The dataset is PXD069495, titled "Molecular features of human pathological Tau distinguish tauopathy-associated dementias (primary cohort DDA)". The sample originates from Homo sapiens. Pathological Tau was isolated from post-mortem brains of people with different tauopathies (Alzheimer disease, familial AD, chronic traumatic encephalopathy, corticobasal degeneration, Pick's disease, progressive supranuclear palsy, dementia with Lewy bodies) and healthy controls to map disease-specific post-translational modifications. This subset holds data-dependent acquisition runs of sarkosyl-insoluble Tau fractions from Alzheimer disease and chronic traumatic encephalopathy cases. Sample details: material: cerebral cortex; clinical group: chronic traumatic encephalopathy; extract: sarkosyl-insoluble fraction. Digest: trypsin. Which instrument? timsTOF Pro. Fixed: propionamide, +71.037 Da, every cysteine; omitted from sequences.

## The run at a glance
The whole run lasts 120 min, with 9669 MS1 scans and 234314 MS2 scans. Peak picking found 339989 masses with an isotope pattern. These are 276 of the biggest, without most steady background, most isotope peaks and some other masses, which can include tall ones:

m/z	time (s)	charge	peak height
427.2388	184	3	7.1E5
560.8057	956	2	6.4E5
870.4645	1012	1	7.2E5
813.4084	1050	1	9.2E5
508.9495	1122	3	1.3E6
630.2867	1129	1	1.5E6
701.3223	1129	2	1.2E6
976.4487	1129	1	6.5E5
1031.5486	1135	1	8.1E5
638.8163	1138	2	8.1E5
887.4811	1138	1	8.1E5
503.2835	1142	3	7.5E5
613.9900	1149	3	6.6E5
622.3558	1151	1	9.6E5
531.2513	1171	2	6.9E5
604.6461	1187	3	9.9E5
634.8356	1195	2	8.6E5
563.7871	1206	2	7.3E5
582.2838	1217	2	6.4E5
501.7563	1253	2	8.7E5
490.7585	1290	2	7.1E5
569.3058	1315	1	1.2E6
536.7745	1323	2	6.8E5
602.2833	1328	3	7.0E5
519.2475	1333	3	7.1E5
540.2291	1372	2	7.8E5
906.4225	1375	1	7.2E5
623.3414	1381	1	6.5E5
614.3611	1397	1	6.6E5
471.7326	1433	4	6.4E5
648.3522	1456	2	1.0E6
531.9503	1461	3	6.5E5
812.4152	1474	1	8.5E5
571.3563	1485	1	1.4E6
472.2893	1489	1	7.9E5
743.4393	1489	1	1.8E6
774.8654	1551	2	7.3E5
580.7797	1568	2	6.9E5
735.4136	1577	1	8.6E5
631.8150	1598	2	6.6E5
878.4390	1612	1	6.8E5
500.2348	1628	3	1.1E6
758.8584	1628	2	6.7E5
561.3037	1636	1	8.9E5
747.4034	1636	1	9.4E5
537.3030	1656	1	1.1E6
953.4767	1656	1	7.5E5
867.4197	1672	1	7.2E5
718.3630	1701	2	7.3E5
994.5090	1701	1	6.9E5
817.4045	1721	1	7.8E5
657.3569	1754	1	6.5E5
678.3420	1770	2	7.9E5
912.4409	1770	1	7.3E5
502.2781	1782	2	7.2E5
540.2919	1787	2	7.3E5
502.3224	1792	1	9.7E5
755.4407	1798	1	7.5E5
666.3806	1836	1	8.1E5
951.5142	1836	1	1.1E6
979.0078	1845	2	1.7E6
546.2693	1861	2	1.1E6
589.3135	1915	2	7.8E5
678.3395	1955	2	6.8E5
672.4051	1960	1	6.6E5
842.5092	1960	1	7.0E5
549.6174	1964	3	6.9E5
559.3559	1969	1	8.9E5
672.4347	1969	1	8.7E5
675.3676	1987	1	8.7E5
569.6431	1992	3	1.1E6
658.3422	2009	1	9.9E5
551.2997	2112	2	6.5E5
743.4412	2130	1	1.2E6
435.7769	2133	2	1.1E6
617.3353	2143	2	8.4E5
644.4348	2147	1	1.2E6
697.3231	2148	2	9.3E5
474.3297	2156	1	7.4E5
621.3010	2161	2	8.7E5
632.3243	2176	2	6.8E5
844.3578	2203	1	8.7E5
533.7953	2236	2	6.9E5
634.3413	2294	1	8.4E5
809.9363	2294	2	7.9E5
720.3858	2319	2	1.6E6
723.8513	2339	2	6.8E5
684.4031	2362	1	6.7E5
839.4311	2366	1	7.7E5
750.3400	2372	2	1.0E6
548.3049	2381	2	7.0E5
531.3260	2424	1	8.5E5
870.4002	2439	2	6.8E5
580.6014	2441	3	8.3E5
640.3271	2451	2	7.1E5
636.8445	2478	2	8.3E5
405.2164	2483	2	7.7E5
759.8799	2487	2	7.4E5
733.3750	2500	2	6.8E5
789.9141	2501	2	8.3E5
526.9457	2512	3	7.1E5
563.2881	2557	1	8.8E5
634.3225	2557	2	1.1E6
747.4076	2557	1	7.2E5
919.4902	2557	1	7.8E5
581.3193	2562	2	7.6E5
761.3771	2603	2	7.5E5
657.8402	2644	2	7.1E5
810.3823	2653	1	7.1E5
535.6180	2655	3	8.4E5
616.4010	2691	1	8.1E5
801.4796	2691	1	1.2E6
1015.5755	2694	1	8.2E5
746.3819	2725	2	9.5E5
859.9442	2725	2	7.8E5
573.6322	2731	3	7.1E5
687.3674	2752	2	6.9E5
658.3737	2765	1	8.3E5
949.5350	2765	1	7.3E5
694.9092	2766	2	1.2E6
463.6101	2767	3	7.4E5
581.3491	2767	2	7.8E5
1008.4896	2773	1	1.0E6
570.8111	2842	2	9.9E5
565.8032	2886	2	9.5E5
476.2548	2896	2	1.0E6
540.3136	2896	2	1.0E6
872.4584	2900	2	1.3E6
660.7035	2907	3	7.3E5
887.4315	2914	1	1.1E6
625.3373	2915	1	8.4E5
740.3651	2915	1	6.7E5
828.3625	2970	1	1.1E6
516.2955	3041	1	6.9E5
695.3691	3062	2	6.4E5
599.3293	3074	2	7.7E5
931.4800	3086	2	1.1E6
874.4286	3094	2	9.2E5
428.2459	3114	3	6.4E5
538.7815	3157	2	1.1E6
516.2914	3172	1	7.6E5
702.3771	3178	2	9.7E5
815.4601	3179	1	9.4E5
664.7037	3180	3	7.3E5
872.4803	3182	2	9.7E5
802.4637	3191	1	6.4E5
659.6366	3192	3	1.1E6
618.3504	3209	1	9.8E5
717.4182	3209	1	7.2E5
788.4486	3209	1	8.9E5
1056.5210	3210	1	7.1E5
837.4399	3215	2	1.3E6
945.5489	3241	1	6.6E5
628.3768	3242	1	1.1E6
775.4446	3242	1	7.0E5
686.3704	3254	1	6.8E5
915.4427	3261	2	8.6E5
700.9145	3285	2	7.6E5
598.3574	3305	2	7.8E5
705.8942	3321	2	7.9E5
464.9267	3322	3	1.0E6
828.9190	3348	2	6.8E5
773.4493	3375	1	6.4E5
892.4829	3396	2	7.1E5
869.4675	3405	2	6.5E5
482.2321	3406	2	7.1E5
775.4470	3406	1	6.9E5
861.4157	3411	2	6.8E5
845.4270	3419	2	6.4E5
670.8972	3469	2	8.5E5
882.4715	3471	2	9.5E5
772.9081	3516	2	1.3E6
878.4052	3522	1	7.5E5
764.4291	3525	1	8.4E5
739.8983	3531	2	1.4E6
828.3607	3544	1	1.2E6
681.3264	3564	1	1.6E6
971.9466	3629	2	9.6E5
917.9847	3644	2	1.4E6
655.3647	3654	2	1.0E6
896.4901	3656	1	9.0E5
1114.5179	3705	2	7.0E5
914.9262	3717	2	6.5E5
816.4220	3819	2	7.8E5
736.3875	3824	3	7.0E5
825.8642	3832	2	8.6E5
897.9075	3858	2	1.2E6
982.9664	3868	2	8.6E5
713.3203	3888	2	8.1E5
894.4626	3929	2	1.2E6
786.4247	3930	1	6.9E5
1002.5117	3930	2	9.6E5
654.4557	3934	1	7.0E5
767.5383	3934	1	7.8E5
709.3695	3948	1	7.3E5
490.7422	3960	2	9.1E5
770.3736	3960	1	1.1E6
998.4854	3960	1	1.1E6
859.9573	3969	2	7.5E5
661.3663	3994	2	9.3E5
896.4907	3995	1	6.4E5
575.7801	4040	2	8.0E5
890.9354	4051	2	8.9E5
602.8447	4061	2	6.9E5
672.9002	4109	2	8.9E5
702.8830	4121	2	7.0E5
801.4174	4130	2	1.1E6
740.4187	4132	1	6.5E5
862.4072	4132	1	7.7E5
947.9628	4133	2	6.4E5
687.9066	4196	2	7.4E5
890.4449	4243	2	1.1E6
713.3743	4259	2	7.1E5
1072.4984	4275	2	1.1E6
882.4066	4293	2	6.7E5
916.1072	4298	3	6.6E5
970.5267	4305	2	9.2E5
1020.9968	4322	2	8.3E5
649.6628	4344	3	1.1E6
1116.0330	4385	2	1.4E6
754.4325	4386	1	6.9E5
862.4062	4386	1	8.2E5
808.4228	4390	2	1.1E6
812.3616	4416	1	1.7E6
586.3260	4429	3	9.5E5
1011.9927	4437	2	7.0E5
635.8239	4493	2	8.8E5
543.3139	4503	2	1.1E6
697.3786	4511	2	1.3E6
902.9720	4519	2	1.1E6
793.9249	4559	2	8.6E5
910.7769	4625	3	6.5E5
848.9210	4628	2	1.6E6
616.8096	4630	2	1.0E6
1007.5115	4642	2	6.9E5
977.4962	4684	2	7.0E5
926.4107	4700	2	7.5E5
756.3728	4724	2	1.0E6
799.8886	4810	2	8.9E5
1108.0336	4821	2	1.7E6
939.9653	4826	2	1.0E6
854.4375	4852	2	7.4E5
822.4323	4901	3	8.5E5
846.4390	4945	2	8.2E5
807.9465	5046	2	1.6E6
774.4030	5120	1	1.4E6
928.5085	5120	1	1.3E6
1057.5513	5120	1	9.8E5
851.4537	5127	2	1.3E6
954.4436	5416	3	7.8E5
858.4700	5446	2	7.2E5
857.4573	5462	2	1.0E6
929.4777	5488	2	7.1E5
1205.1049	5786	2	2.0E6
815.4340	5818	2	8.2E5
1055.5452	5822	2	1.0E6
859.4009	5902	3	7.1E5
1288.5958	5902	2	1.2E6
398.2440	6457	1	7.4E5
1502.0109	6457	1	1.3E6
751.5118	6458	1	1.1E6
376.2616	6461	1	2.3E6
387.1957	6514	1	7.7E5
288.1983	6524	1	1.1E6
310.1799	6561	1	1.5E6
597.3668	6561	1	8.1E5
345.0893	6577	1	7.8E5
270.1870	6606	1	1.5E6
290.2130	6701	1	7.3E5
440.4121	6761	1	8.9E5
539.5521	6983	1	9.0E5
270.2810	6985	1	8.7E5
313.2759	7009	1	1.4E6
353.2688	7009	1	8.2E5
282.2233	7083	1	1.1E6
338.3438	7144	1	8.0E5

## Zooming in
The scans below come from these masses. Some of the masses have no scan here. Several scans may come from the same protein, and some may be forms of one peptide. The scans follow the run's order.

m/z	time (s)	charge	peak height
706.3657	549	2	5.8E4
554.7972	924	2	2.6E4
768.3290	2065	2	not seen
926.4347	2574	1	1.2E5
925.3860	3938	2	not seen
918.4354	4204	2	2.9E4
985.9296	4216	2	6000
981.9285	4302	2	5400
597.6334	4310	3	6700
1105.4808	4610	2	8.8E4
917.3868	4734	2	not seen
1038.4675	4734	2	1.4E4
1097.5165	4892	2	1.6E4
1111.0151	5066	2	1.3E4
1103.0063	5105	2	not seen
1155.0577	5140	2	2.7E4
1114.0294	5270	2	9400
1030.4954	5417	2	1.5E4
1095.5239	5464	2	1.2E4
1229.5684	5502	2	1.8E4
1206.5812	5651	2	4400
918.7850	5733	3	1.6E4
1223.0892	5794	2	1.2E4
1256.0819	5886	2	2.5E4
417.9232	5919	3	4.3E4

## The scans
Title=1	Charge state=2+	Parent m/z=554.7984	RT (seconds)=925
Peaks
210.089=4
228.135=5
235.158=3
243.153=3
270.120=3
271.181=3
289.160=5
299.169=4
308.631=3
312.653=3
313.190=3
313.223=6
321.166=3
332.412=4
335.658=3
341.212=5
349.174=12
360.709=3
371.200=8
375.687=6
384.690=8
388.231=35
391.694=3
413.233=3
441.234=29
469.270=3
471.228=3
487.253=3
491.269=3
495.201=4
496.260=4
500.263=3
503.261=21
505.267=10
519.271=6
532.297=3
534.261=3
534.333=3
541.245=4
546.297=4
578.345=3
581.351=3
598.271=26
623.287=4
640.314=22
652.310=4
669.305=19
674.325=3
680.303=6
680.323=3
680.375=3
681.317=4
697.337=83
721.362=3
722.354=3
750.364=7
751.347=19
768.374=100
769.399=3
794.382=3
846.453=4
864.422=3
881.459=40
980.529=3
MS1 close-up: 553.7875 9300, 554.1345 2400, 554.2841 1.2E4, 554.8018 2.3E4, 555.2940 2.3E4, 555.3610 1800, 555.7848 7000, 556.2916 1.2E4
Marked peaks: y3 (388.231); y4 (503.261); y5 (640.314); y6 (697.337); y6^2 (349.174); y7 (768.374); y7^2 (384.690); y8 (881.459); y8^2 (441.234); y9 (980.529); y10^2 (519.271); b3 (228.135); b4 (341.212); b6 (469.270); b8 (721.362); b10^2 (496.260); y3-NH3 (371.200); y5-NH3 (623.287); y6-NH3 (680.303); y7-H2O (750.364); y7-NH3 (751.347); y7-H2O^2 (375.687); y8-NH3 (864.422); b10-H2O^2 (487.253); a4 (313.223)
Hits:
1) AGVLAGHDNRV - very high
Protein: Guanine nucleotide-binding protein G(I)/G(S)/G(T) subunit beta-2 (GNB2, P62879) (or a close relative)

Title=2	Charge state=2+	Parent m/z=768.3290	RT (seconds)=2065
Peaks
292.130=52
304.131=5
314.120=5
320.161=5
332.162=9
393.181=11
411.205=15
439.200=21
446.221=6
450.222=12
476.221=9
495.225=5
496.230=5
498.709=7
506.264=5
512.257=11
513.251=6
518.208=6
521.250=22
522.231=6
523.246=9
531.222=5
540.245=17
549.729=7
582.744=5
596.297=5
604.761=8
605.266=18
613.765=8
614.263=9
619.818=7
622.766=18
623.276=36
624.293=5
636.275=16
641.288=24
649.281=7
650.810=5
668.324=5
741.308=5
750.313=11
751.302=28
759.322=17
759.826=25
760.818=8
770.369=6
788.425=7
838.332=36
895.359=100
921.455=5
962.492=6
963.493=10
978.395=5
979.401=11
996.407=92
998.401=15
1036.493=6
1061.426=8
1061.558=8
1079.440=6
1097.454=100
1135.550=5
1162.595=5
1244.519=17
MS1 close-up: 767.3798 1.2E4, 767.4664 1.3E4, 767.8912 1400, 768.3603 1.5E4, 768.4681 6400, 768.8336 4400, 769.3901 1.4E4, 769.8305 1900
Marked peaks: y4 (521.250); y5 (636.275); y6 (751.302); y7 (838.332); y8 (895.359); y9 (996.407); y9^2 (498.709); y10 (1097.454); y11 (1244.519); y11^2 (622.766); b3 (292.130); b4 (439.200); b5 (540.245); b6 (641.288); y9-H2O (978.395); y10-H2O (1079.440); y11-H2O^2 (613.765); y12-H2O^2 (649.281); b5-H2O (522.231); b6-H2O (623.276); a4 (411.205); precursor-H2O^2 (759.322); int. AFT (320.161); y11-H2O^2+i (614.263); precursor-H2O^2+i (759.826)
Hits:
1) GYAFTTGSDDATCR - very high
Protein: Guanine nucleotide-binding protein G(I)/G(S)/G(T) subunit beta-2 (GNB2, P62879)

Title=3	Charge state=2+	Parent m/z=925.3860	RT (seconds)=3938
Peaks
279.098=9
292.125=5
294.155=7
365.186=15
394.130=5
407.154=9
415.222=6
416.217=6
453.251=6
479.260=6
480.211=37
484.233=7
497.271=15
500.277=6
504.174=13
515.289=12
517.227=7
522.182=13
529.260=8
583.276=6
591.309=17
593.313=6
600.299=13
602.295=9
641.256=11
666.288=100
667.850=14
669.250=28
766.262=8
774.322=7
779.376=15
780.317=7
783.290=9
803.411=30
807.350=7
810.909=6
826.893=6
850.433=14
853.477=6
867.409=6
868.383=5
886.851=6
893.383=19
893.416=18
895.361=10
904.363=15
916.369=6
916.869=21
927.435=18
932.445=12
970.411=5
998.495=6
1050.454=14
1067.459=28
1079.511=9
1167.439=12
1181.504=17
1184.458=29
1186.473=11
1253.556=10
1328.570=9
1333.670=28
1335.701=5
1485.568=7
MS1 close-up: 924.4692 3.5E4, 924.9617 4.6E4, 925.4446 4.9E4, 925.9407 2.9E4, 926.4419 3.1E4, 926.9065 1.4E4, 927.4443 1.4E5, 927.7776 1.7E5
Marked peaks: y3 (365.186); y4 (480.211); y5 (666.288); y6 (779.376); y7 (893.416); y8 (1067.459); y9 (1181.504); y10 (1328.570); b3 (292.125); b4 (407.154); b5 (522.182); b6 (669.250); b7 (783.290); b10 (1184.458); b12 (1485.568); y5-CH4SO (602.295); b5-H2O (504.174); b7-NH3 (766.262); b10-NH3 (1167.439); a6 (641.256); precursor-H2O^2 (916.369); precursor-NH3^2 (916.869); int. YD (279.098)
Hits:
1) AGYDDFNCNIWDAM[Oxidation]K - very high
Protein: Guanine nucleotide-binding protein G(I)/G(S)/G(T) subunit beta-2 (GNB2, P62879)

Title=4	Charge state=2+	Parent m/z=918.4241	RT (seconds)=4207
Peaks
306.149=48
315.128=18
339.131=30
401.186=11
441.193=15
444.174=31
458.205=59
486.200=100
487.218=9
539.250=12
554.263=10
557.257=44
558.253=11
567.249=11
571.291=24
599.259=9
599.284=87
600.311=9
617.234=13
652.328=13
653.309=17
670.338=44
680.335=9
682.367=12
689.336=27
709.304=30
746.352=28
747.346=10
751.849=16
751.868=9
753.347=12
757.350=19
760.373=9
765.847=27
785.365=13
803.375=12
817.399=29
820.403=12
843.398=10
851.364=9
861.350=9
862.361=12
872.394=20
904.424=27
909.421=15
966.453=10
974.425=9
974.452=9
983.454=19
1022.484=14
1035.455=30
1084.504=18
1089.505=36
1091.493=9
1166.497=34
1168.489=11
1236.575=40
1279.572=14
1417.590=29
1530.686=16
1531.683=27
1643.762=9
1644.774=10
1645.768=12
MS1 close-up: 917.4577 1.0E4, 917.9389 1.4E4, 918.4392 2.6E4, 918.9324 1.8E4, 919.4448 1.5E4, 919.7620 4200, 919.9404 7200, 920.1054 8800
Marked peaks: y2 (306.149); y6 (785.365); y7 (872.394); y8 (1035.455); y9 (1166.497); y10 (1279.572); b3 (315.128); b4 (444.174); b5 (557.257); b6 (670.338); b12 (1417.590); b12^2 (709.304); b13 (1530.686); b13^2 (765.847); b14 (1643.762); b5-H2O (539.250); b6-H2O (652.328); b6-NH3 (653.309); b13-NH3^2 (757.350); precursor-H2O^2 (909.421); b13+i (1531.683); b14+i (1644.774); b14+2i (1645.768)
Hits:
1) ADQELLMYSHDNIIC - very high
Protein: Guanine nucleotide-binding protein G(I)/G(S)/G(T) subunit beta-2 (GNB2, P62879)

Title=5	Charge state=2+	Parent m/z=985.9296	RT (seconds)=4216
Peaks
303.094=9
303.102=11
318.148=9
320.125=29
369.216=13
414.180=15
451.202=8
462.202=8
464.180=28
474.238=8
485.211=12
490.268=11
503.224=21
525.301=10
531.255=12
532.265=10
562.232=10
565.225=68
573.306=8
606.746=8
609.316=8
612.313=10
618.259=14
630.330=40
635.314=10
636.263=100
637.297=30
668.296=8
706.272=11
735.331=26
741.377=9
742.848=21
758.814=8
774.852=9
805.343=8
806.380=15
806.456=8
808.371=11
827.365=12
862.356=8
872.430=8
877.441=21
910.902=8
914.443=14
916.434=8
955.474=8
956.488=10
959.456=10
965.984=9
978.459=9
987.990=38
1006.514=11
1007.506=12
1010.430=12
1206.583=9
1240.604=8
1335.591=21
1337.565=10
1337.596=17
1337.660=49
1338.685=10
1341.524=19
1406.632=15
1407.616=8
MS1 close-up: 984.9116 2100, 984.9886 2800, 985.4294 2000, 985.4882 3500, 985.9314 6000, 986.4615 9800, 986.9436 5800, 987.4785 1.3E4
Marked peaks: y2 (320.125); y4 (464.180); y5 (565.225); y6 (636.263); y7 (735.331); y8 (806.380); y10 (1010.430); y13 (1341.524); b4 (474.238); b5 (531.255); b6 (630.330); b13 (1335.591); b14 (1406.632); y6-H2O (618.259); b6-H2O (612.313); int. M[Oxidation]AV (318.148)
Hits:
1) VSCLGVTDDGM[Oxidation]AVATGSWD - very high
Protein: Guanine nucleotide-binding protein G(I)/G(S)/G(T) subunit beta-2 (GNB2, P62879) (or a close relative)

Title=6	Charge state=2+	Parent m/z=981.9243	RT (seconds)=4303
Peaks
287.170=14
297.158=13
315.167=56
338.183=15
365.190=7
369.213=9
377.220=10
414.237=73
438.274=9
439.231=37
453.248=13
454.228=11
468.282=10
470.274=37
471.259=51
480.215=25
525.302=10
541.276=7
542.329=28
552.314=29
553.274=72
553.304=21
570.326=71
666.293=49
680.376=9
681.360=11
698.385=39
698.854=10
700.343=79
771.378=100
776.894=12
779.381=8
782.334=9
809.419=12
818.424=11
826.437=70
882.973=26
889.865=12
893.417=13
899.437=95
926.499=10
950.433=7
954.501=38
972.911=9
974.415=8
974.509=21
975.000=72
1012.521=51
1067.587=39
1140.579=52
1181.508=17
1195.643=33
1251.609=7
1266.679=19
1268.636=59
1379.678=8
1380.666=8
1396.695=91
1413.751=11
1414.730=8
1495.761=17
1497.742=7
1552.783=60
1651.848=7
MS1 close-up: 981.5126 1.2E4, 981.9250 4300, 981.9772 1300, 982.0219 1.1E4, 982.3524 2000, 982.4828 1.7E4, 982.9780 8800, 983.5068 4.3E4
Relative to scan 3, the neutral mass is about 113.08 Da heavier. Recurring here: that scan's y3, y4, y5, y6, y7 and y9. Shifted by that mass: that scan's b6 to 782.334 (b7 here).
Marked peaks: y3 (365.190); y4 (480.215); y5 (666.293); y6 (779.381); y7 (893.417); y9 (1181.508); y14^2 (889.865); b7 (782.334); precursor-H2O^2 (972.911)
Hits:
1) LAGYDDFNCNIWDAM[Oxidation]K - high
Protein: Guanine nucleotide-binding protein G(I)/G(S)/G(T) subunit beta-2 (GNB2, P62879)

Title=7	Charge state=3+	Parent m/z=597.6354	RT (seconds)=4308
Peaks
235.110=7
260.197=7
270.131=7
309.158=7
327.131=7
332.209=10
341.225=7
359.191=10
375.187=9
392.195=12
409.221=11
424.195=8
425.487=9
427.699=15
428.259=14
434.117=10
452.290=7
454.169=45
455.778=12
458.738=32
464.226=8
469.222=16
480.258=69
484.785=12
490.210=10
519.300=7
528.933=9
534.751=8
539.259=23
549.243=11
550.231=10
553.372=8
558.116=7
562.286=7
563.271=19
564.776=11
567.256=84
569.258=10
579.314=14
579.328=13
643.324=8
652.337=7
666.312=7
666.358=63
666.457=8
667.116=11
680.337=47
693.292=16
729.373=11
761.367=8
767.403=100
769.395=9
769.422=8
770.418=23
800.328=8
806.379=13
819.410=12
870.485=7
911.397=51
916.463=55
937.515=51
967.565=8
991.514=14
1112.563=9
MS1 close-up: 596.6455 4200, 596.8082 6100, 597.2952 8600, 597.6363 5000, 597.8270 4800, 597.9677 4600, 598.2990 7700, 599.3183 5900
Marked peaks: y3 (409.221); y4 (480.258); y5 (579.328); y6 (666.358); y7 (767.403); y9 (937.515); b4 (454.169); b5 (567.256); b6 (680.337); b7^2 (427.699); b8 (911.397); b10^2 (563.271); y3-NH3 (392.195); b5-H2O (549.243); b5-NH3 (550.231); a5 (539.259); int. FS (235.110); int. GITS (359.191)
Hits:
1) SHDNIICGITSVAFSR - very high
Protein: Guanine nucleotide-binding protein G(I)/G(S)/G(T) subunit beta-2 (GNB2, P62879)

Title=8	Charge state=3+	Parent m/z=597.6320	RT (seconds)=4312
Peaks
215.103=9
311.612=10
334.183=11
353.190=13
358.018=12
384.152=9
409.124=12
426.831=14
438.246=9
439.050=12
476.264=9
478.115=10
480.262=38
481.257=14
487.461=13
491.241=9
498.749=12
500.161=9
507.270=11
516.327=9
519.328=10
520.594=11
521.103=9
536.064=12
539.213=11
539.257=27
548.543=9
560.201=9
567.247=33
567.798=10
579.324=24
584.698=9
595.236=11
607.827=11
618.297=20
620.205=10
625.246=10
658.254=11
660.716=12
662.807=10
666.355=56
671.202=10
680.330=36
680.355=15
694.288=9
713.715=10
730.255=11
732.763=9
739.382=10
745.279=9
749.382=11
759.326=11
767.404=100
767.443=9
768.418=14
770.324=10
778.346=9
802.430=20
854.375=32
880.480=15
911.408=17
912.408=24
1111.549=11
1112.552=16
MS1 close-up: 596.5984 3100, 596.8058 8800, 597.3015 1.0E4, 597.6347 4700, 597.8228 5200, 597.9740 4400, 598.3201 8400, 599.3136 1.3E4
The same precursor as scan 7 and at about the same time. Shared peaks include that scan's b5, b6, b8, y4, y5, y6 and y7.
Marked peaks: y4 (480.262); y5 (579.324); y6 (666.355); y7 (767.404); y8 (880.480); y10 (1111.549); b5 (567.247); b6 (680.330); b7 (854.375); b8 (911.408); y7-H2O (749.382); a5 (539.257)
Hits:
1) SHDNIICGITSVAFSR - very high
Protein: Guanine nucleotide-binding protein G(I)/G(S)/G(T) subunit beta-2 (GNB2, P62879)

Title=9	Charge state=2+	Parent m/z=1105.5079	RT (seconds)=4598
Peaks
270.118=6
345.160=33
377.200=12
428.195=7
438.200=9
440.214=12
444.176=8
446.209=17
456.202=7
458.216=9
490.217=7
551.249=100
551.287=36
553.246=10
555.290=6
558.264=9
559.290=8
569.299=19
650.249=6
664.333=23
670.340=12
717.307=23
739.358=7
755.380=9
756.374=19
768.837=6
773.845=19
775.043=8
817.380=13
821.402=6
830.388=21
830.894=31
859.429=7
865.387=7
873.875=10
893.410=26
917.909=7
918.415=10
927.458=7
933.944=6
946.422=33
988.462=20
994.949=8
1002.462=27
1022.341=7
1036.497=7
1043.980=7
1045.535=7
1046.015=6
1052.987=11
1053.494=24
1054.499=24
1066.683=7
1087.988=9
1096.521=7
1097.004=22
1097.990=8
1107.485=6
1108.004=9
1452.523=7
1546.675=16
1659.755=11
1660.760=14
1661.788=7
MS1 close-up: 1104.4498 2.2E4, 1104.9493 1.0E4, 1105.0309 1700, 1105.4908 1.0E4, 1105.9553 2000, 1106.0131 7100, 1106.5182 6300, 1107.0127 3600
Marked peaks: y4 (377.200); y5 (551.249); y6 (664.333); b4 (444.176); b6 (670.340); b7 (817.380); b12^2 (717.307); b13 (1546.675); b13^2 (773.845); b14 (1659.755); b14^2 (830.388); b17^2 (1002.462); b18^2 (1052.987); b18-H2O^2 (1043.980); precursor-NH3^2 (1097.004); int. ICG (345.160); int. CGIT (446.209); b14^2+i (830.894); b18^2+i (1053.494); b14+i (1660.760)
Hits:
1) ADQELLM[Oxidation]YSHDNIICGITS - very high
Protein: Guanine nucleotide-binding protein G(I)/G(S)/G(T) subunit beta-2 (GNB2, P62879)

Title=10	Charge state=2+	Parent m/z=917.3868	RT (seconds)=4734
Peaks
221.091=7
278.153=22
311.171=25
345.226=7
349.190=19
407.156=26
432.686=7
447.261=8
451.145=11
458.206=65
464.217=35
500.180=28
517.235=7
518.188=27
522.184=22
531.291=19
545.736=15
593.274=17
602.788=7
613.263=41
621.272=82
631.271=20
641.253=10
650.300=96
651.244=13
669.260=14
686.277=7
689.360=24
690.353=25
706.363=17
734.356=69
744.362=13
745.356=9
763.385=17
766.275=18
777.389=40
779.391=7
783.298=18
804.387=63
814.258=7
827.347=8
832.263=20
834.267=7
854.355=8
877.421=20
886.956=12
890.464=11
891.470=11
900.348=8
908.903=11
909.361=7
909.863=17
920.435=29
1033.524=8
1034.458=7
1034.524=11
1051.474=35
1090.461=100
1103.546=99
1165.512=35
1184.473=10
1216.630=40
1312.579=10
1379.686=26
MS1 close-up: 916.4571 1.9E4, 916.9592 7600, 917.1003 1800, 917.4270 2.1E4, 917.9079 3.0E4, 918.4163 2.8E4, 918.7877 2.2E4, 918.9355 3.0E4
Compared with scan 3, this peptide measures about 16.00 Da lighter. Recurring here: that scan's b4, b5, b6, b7 and b10. Shifted by that mass: that scan's y3 to 349.190, y4 to 464.217, y5 to 650.300, y6 to 763.385, y7 to 877.421.
Marked peaks: y2 (278.153); y3 (349.190); y4 (464.217); y5 (650.300); y6 (763.385); y7 (877.421); y8 (1051.474); y9 (1165.512); y10 (1312.579); b4 (407.156); b5 (522.184); b6 (669.260); b7 (783.298); b10 (1184.473); y8-NH3 (1034.458); y8-H2O^2 (517.235); b6-H2O (651.244); b7-NH3 (766.275); a6 (641.253); int. GYDD (451.145)
Hits:
1) AGYDDFNCNIWDAMK - very high
Protein: Guanine nucleotide-binding protein G(I)/G(S)/G(T) subunit beta-2 (GNB2, P62879)

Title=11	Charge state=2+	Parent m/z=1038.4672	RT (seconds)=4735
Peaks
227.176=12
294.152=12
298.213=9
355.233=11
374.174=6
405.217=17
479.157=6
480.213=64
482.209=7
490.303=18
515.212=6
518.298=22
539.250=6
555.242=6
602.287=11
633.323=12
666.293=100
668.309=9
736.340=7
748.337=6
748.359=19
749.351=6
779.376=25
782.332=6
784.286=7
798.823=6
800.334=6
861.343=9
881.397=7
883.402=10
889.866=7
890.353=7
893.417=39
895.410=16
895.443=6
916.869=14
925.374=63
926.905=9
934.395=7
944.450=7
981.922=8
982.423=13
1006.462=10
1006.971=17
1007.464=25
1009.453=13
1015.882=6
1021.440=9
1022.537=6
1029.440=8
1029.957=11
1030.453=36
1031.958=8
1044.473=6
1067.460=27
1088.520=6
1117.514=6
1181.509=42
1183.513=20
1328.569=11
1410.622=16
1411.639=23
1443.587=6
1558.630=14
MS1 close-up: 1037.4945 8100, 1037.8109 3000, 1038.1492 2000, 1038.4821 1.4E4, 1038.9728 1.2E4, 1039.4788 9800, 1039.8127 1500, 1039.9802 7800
Against scan 6, the neutral mass is about 113.09 Da heavier. Shared peaks include scan 6's y4, y5, y6, y7, y9 and y14^2. Moved by the same mass: scan 6's b7 to 895.410 (b8 here).
Marked peaks: y2 (294.152); y4 (480.213); y5 (666.293); y6 (779.376); y7 (893.417); y8 (1067.460); y9 (1181.509); y10 (1328.569); y11 (1443.587); y12 (1558.630); y13^2 (861.343); y14^2 (889.866); y15^2 (925.374); y16^2 (981.922); b2 (227.176); b3 (298.213); b4 (355.233); b5 (518.298); b6 (633.323); b7 (748.359); b8 (895.410); b9 (1009.453); b10 (1183.513); b12 (1410.622); y9-CH4SO (1117.514); y15-NH3^2 (916.869); a5 (490.303); precursor-CH4SO^2 (1006.462); precursor-H2O^2 (1029.440); precursor-NH3^2 (1029.957); y16^2+i (982.423); precursor-CH4SO^2+i (1006.971); precursor-CH4SO^2+2i (1007.464)
Hits:
1) LLAGYDDFNCNIWDAM[Oxidation]K - very high
Protein: Guanine nucleotide-binding protein G(I)/G(S)/G(T) subunit beta-2 (GNB2, P62879)

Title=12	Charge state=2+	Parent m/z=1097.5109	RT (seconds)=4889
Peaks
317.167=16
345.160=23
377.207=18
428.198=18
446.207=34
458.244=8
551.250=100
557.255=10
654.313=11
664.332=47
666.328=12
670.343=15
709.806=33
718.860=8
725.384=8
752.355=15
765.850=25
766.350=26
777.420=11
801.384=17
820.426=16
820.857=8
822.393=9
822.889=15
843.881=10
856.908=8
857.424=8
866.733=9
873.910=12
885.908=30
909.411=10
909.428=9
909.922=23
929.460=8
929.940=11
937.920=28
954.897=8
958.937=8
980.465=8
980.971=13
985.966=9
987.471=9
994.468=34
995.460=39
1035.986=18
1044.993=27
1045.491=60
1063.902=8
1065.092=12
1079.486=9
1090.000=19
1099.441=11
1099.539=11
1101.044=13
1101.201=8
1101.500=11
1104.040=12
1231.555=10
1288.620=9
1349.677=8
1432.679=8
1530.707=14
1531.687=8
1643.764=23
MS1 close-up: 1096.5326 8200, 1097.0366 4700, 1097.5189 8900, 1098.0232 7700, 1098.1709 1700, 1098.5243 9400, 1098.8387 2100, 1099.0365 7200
Compared with scan 9, this peptide measures about 15.99 Da lighter. Shared peaks include scan 9's b6, y4, y5 and y6. Moved by the same mass, divided by the ion's charge: that scan's b7 to 801.384, b13 to 1530.707, b13^2 to 765.850, b14 to 1643.764, b14^2 to 822.393.
Marked peaks: y4 (377.207); y5 (551.250); y6 (664.332); y7 (777.420); b5 (557.255); b6 (670.343); b7 (801.384); b13 (1530.707); b13^2 (765.850); b14 (1643.764); b14^2 (822.393); b15^2 (909.411); b16^2 (937.920); b17^2 (994.468); b18^2 (1044.993); b17-NH3^2 (985.966); b18-H2O^2 (1035.986); int. ICG (345.160); int. CGIT (446.207); int. IICG (458.244); b13^2+i (766.350); b14^2+i (822.889); b18^2+i (1045.491)
Hits:
1) ADQELLMYSHDNIICGITS - very high
Protein: Guanine nucleotide-binding protein G(I)/G(S)/G(T) subunit beta-2 (GNB2, P62879)

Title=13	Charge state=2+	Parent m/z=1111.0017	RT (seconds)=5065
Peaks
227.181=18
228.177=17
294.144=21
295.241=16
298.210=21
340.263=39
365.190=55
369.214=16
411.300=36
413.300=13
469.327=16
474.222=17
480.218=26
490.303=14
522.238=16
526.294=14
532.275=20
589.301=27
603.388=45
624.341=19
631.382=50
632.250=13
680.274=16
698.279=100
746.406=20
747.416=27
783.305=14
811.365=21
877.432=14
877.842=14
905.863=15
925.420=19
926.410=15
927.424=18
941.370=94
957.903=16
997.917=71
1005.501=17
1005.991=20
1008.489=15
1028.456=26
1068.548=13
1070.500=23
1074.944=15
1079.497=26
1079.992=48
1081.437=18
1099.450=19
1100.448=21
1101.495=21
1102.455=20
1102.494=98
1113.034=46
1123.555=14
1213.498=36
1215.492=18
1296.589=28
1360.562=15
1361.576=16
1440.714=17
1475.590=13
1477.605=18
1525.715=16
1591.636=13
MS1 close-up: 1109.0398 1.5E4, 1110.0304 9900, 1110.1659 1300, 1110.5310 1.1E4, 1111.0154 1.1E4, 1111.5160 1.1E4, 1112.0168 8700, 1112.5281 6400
Compared with scan 11, this peptide measures about 145.07 Da heavier. The peaks in common include that scan's y2 and y4. Shifted by that mass, divided by the ion's charge: that scan's y5 to 811.365 (y6 here), y15^2 to 997.917 (y16^2 here).
Marked peaks: y2 (294.144); y3 (365.190); y4 (480.218); y5 (698.279); y6 (811.365); y7 (925.420); y8 (1099.450); y9 (1213.498); y10 (1360.562); y11 (1475.590); y14^2 (905.863); y15^2 (941.370); y16^2 (997.917); b3 (340.263); b4 (411.300); b6 (631.382); b7 (746.406); b9 (1008.489); b11 (1296.589); y5-H2O (680.274); y8-H2O (1081.437); a6 (603.388); precursor-NH3^2 (1102.494); int. LLA (298.210); y8+i (1100.448); y10+i (1361.576)
Hits:
1) LLLAGYDDFNCNIW[Dioxidation]DAM[Oxidation]K - high
Protein: Guanine nucleotide-binding protein G(I)/G(S)/G(T) subunit beta-2 (GNB2, P62879)

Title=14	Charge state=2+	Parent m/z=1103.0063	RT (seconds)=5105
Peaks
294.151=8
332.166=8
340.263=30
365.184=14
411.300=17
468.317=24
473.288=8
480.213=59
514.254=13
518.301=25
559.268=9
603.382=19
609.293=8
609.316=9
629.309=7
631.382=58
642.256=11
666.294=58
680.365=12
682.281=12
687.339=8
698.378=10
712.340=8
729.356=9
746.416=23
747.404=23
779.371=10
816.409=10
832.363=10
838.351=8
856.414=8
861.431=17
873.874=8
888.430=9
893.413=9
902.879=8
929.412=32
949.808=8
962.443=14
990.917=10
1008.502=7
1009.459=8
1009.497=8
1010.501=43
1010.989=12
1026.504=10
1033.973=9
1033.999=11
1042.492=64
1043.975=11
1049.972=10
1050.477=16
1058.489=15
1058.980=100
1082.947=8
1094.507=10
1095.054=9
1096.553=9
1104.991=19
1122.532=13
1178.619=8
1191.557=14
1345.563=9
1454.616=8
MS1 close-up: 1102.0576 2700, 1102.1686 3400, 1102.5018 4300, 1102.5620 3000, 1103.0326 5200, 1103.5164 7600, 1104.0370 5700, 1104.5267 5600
Marked peaks: -
Hits: no confident match

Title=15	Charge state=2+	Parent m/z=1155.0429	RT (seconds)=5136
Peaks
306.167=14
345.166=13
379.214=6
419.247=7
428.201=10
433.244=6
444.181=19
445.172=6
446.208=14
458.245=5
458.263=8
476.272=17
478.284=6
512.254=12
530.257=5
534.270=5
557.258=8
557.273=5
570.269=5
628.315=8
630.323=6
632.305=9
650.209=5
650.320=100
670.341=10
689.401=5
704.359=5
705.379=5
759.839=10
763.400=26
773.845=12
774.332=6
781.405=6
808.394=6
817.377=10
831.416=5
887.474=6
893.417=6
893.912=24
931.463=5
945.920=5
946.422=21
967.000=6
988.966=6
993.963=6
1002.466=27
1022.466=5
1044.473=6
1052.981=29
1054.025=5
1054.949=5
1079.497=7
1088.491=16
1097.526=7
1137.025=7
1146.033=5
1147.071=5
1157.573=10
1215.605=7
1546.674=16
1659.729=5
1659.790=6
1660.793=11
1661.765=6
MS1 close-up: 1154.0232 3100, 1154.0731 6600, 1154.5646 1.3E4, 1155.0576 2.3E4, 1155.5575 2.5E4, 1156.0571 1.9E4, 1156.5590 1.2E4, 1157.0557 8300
Relative to scan 9, the neutral mass is about 99.07 Da heavier. The peaks in common include that scan's b4, b6, b7, b13, b13^2, b14, b17^2 and b18^2. Moved by the same mass: scan 9's y4 to 476.272 (y5 here), y5 to 650.320 (y6 here), y6 to 763.400 (y7 here).
Marked peaks: y3 (306.167); y4 (419.247); y5 (476.272); y6 (650.320); y7 (763.400); b4 (444.181); b5 (557.258); b6 (670.341); b7 (817.377); b13 (1546.674); b13^2 (773.845); b14 (1659.790); b16^2 (945.920); b17^2 (1002.466); b18^2 (1052.981); y5-H2O (458.263); y6-H2O (632.305); y17-H2O^2 (988.966); b17-NH3^2 (993.963); b18-NH3^2 (1044.473); precursor-H2O^2 (1146.033); int. CGIT (446.208); int. IICG (458.245); b14+i (1660.793)
Hits:
1) ADQELLM[Oxidation]YSHDNIICGITSV - very high
Protein: Guanine nucleotide-binding protein G(I)/G(S)/G(T) subunit beta-2 (GNB2, P62879)

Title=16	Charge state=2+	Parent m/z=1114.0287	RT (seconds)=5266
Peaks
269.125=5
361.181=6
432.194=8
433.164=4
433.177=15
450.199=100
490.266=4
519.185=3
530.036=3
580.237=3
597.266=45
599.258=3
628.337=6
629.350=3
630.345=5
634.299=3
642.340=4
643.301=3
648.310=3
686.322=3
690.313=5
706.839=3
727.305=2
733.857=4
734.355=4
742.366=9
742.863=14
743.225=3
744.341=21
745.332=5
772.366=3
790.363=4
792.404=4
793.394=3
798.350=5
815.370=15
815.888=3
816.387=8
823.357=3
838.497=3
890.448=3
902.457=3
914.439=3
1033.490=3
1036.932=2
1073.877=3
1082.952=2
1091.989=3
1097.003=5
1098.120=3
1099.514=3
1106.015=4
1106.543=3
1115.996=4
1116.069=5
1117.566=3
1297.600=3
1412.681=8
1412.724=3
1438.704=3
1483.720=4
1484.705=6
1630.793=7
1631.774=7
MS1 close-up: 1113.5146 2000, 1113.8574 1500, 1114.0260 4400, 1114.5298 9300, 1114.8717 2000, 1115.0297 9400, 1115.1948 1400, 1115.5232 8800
Marked peaks: y4 (450.199); y5 (597.266); y6 (744.341); y7 (815.370); y8 (914.439); y10 (1099.514); b4 (490.266); b13 (1412.681); b13^2 (706.839); b14 (1483.720); b14^2 (742.366); b15 (1630.793); b15^2 (815.888); y4-NH3 (433.177); y5-NH3 (580.237); y6-NH3 (727.305); y7-NH3 (798.350); b12-H2O^2 (648.310); b14-NH3^2 (733.857); int. PNG (269.125); b14-NH3^2+i (734.355); b14^2+i (742.863)
Hits:
1) QTFIGHESDINAVAFFPNGY - high
Protein: Guanine nucleotide-binding protein G(I)/G(S)/G(T) subunit beta-2 (GNB2, P62879)

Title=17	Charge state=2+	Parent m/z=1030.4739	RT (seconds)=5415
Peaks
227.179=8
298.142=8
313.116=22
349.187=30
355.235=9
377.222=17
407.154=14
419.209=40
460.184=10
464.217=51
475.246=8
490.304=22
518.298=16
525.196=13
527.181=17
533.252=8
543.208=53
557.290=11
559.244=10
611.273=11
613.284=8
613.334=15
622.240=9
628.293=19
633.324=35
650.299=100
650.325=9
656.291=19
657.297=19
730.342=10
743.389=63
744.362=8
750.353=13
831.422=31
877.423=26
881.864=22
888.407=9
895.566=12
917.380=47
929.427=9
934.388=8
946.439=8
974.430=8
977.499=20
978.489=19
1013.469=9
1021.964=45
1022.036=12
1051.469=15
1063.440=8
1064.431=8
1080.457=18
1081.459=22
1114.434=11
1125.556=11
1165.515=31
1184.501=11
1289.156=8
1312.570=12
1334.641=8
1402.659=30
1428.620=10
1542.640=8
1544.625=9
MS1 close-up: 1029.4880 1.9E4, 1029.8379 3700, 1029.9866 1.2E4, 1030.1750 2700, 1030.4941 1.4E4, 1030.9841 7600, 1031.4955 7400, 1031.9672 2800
Against scan 11, this peptide measures about 15.99 Da lighter. Shared peaks include scan 11's b2, b4, b5 and b6. Moved by the same mass: that scan's y4 to 464.217, y5 to 650.299, y7 to 877.423, y8 to 1051.469, y9 to 1165.515.
Marked peaks: y3 (349.187); y4 (464.217); y5 (650.299); y7 (877.423); y8 (1051.469); y9 (1165.515); y10 (1312.570); y12 (1542.640); y14^2 (881.864); y15^2 (917.380); b2 (227.179); b4 (355.235); b5 (518.298); b6 (633.324); b7-H2O (730.342); a5 (490.304); precursor-NH3^2 (1021.964); int. AGYD (407.154)
Hits:
1) LLAGYDDFNCNIWDAMK - very high
Protein: Guanine nucleotide-binding protein G(I)/G(S)/G(T) subunit beta-2 (GNB2, P62879)

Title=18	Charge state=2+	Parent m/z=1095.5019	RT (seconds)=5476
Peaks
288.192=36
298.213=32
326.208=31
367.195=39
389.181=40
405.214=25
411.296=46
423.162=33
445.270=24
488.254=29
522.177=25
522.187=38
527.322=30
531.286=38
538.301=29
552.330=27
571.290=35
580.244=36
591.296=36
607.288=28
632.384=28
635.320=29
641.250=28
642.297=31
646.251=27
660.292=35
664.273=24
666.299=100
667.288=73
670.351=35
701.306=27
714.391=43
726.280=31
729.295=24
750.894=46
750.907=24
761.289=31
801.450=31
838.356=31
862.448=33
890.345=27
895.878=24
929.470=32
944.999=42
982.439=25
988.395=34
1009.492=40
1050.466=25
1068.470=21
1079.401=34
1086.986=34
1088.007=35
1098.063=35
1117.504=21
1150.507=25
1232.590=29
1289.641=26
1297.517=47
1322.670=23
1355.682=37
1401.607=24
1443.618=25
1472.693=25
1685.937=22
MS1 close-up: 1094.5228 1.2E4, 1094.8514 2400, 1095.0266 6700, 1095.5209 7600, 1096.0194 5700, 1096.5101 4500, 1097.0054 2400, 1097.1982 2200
Marked peaks: -
Hits: unidentified

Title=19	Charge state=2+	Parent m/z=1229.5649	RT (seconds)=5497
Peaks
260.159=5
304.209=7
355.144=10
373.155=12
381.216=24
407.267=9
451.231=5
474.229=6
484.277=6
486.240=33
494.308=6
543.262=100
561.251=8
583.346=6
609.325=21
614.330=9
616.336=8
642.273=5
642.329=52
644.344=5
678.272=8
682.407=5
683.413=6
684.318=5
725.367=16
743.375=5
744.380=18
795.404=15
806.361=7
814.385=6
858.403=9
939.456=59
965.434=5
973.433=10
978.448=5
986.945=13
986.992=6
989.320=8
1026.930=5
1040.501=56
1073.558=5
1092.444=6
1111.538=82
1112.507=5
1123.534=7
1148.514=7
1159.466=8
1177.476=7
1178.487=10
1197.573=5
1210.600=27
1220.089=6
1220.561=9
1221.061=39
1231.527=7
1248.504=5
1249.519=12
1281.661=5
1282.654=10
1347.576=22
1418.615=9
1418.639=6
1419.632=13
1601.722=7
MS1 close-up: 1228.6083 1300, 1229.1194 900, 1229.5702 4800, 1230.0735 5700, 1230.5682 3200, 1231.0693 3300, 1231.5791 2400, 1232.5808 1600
Marked peaks: y3 (407.267); y5 (609.325); y6 (795.404); y8 (939.456); y9 (1040.501); y10 (1111.538); y11 (1210.600); y12 (1281.661); b11 (1177.476); b12 (1248.504); b13 (1347.576); b14 (1418.639); b11-H2O (1159.466); precursor-H2O^2 (1220.561); precursor-NH3^2 (1221.061); b11+i (1178.487)
Hits:
1) [Formyl]-VSCLGVTDDGMAVATGSWDSFLK - very low
2) VSCLGVT[Formyl]DDGMAVATGSWDSFLK - very low
3) VS[Formyl]CLGVTDDGMAVATGSWDSFLK - very low
The doubt is over which residue is modified.
Protein: Guanine nucleotide-binding protein G(I)/G(S)/G(T) subunit beta-2 (GNB2, P62879) (or a close relative), if the peptide is right

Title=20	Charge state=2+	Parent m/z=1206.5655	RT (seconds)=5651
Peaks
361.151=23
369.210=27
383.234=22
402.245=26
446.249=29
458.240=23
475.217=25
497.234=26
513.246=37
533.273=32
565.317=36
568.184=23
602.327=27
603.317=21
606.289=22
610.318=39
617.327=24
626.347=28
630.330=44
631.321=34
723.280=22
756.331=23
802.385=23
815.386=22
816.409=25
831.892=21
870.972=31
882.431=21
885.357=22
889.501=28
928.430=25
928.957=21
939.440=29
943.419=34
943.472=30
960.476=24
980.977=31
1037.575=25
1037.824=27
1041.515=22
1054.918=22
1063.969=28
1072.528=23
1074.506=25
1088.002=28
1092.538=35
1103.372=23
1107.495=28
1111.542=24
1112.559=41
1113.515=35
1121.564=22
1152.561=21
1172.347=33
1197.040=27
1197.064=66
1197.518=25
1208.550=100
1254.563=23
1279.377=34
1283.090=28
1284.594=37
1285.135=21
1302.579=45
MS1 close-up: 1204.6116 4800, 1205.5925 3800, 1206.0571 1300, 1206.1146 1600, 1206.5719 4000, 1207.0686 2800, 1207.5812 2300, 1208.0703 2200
Marked peaks: -
Hits: no peptide assigned

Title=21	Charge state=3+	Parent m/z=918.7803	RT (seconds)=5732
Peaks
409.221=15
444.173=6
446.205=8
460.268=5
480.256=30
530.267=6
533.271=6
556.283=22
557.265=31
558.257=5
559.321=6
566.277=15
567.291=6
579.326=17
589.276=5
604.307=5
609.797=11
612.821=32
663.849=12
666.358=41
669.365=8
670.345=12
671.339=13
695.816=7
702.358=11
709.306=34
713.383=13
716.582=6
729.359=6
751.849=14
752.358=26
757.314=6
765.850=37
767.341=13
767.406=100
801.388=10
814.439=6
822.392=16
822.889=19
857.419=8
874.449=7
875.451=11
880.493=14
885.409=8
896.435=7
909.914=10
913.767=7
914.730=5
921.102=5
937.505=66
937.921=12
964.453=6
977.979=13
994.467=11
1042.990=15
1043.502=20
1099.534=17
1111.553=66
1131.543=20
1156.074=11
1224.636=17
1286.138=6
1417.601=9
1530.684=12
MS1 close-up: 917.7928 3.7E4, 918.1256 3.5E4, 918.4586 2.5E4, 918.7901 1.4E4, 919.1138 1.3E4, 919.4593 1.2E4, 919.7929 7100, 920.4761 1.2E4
Relative to scan 12, the neutral mass is about 560.31 Da heavier. Shared peaks include scan 12's b5, b6, b7, b13, b13^2, b14^2, b16^2 and b17^2. Moved by the same mass: that scan's y4 to 937.505 (y9 here), y5 to 1111.553 (y10 here), y6 to 1224.636 (y11 here).
Marked peaks: y3 (409.221); y4 (480.256); y5 (579.326); y6 (666.358); y7 (767.406); y8 (880.493); y9 (937.505); y10 (1111.553); y10^2 (556.283); y11 (1224.636); y11^2 (612.821); y12^2 (669.365); y18^2 (1042.990); y19^2 (1099.534); y20^2 (1156.074); b4 (444.173); b5 (557.265); b6 (670.345); b7 (801.388); b8 (964.453); b12 (1417.601); b12^2 (709.306); b13 (1530.684); b13^2 (765.850); b14^2 (822.392); b16^2 (937.921); b17^2 (994.467); y11-NH3^2 (604.307); int. CGIT (446.205); b14^2+i (822.889)
Hits:
1) ADQELLMYSHDNIICGITSVAFSR - very high
Protein: Guanine nucleotide-binding protein G(I)/G(S)/G(T) subunit beta-2 (GNB2, P62879)
Probable co-eluting peptide: AAPYWITAPQNLVLSPGEDGTLICR, charge 3, m/z 919.48; its peaks: b5 (589.276); b6 (702.358); b8 (874.449); y10 (1131.543)

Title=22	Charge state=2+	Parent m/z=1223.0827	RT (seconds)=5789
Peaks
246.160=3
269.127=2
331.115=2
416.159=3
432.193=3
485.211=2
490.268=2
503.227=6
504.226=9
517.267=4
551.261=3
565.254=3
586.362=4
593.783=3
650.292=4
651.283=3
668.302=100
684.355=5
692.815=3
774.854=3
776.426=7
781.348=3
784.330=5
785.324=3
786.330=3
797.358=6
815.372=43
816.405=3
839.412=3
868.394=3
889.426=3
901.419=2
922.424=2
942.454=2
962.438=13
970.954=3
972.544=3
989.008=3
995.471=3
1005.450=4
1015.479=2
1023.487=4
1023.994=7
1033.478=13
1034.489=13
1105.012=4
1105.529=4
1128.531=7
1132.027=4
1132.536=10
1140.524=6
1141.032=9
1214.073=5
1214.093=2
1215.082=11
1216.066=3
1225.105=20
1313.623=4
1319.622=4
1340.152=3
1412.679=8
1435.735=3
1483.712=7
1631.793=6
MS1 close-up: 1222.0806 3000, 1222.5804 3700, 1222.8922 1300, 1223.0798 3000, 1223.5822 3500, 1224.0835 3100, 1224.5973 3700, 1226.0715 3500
Against scan 16, the neutral mass is about 218.11 Da heavier. Recurring here: scan 16's b4, b13 and b14. Shifted by that mass: scan 16's y4 to 668.302 (y6 here), y5 to 815.372 (y7 here), y6 to 962.438 (y8 here), y7 to 1033.478 (y9 here), y8 to 1132.536 (y10 here).
Marked peaks: y6 (668.302); y7 (815.372); y8 (962.438); y9 (1033.478); y10 (1132.536); b4 (490.268); b6 (684.355); b10 (1128.531); b12 (1313.623); b13 (1412.679); b14 (1483.712); b16^2 (889.426); b19^2 (1023.487); b20^2 (1105.012); b21^2 (1140.524); y6-NH3 (651.283); b21-NH3^2 (1132.027); precursor-H2O^2 (1214.073); int. PNGYA (503.227); b19^2+i (1023.994); y9+i (1034.489); b21^2+i (1141.032)
Hits:
1) QTFIGHESDINAVAFFPNGYAF - very high
Protein: Guanine nucleotide-binding protein G(I)/G(S)/G(T) subunit beta-2 (GNB2, P62879)

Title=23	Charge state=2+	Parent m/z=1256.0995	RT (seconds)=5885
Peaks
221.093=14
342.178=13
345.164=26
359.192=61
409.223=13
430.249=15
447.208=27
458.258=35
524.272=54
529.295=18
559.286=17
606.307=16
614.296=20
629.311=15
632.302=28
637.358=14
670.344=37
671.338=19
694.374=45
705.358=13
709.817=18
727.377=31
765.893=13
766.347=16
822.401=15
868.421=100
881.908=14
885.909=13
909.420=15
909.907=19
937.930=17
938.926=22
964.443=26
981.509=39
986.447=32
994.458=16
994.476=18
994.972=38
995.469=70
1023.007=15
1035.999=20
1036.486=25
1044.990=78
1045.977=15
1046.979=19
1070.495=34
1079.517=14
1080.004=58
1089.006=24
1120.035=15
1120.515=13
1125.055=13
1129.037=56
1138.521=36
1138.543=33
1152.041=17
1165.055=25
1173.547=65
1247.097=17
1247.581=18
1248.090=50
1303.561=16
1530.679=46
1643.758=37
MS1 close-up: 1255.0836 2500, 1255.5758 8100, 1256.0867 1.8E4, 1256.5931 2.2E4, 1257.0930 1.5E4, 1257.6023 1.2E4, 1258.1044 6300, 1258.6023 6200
Relative to scan 21, the neutral mass is about 243.13 Da lighter. Recurring here: scan 21's b6, b8, b13, b14^2, b16^2 and b17^2. Moved by the same mass: scan 21's y7 to 524.272 (y5 here), y8 to 637.358 (y6 here), y9 to 694.374 (y7 here), y10 to 868.421 (y8 here), y11 to 981.509 (y9 here).
Marked peaks: y5 (524.272); y6 (637.358); y7 (694.374); y8 (868.421); y9 (981.509); b6 (670.344); b8 (964.443); b11 (1303.561); b13 (1530.679); b14 (1643.758); b14^2 (822.401); b15^2 (909.420); b16^2 (937.930); b17^2 (994.458); b18^2 (1044.990); b21^2 (1173.547); b18-H2O^2 (1035.999); b18-NH3^2 (1036.486); b19-H2O^2 (1079.517); b19-NH3^2 (1080.004); b20-H2O^2 (1129.037); b21-NH3^2 (1165.055); precursor-H2O^2 (1247.097); precursor-NH3^2 (1247.581); int. GITS (359.192); precursor-NH3^2+i (1248.090)
Hits:
1) ADQELLMYSHDNIICGITSVAF - high
Protein: Guanine nucleotide-binding protein G(I)/G(S)/G(T) subunit beta-2 (GNB2, P62879)

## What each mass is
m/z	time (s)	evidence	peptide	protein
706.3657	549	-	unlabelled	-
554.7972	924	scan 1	AGVLAGHDNRV	GNB2 (or a close relative)
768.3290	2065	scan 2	GYAFTTGSDDATCR	GNB2
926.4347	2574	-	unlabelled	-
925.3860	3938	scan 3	AGYDDFNCNIWDAM[Oxidation]K	GNB2
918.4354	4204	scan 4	ADQELLMYSHDNIIC	GNB2
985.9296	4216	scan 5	VSCLGVTDDGM[Oxidation]AVATGSWD	GNB2 (or a close relative)
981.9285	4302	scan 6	LAGYDDFNCNIWDAM[Oxidation]K	GNB2
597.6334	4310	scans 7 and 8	SHDNIICGITSVAFSR	GNB2
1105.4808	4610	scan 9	ADQELLM[Oxidation]YSHDNIICGITS	GNB2
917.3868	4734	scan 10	AGYDDFNCNIWDAMK	GNB2
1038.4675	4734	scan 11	LLAGYDDFNCNIWDAM[Oxidation]K	GNB2
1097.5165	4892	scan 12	ADQELLMYSHDNIICGITS	GNB2
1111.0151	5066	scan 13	LLLAGYDDFNCNIW[Dioxidation]DAM[Oxidation]K	GNB2
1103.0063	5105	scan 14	unlabelled	-
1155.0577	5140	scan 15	ADQELLM[Oxidation]YSHDNIICGITSV	GNB2
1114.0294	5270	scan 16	QTFIGHESDINAVAFFPNGY	GNB2
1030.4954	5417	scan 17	LLAGYDDFNCNIWDAMK	GNB2
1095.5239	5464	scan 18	unlabelled	-
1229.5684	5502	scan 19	[Formyl]-VSCLGVTDDGMAVATGSWDSFLK (only a guess)	GNB2 (or a close relative), if the peptide is right
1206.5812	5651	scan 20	unlabelled	-
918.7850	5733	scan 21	ADQELLMYSHDNIICGITSVAFSR	GNB2
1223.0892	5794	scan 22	QTFIGHESDINAVAFFPNGYAF	GNB2
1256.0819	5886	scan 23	ADQELLMYSHDNIICGITSVAF	GNB2
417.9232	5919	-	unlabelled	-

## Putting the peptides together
- Scans 1, 2, 3, 4, 5, 6, 7, 8, 9, 10, 11, 12, 13, 15, 16, 17, 21, 22 and 23: 15 peptides of Guanine nucleotide-binding protein G(I)/G(S)/G(T) subunit beta-2 (GNB2, P62879). These scans cover residues 220-251, 257-280, 284-301 and 305-333 of its 340 residues. 2 of the peptides could also come from a close relative. Scan 19 may belong here too.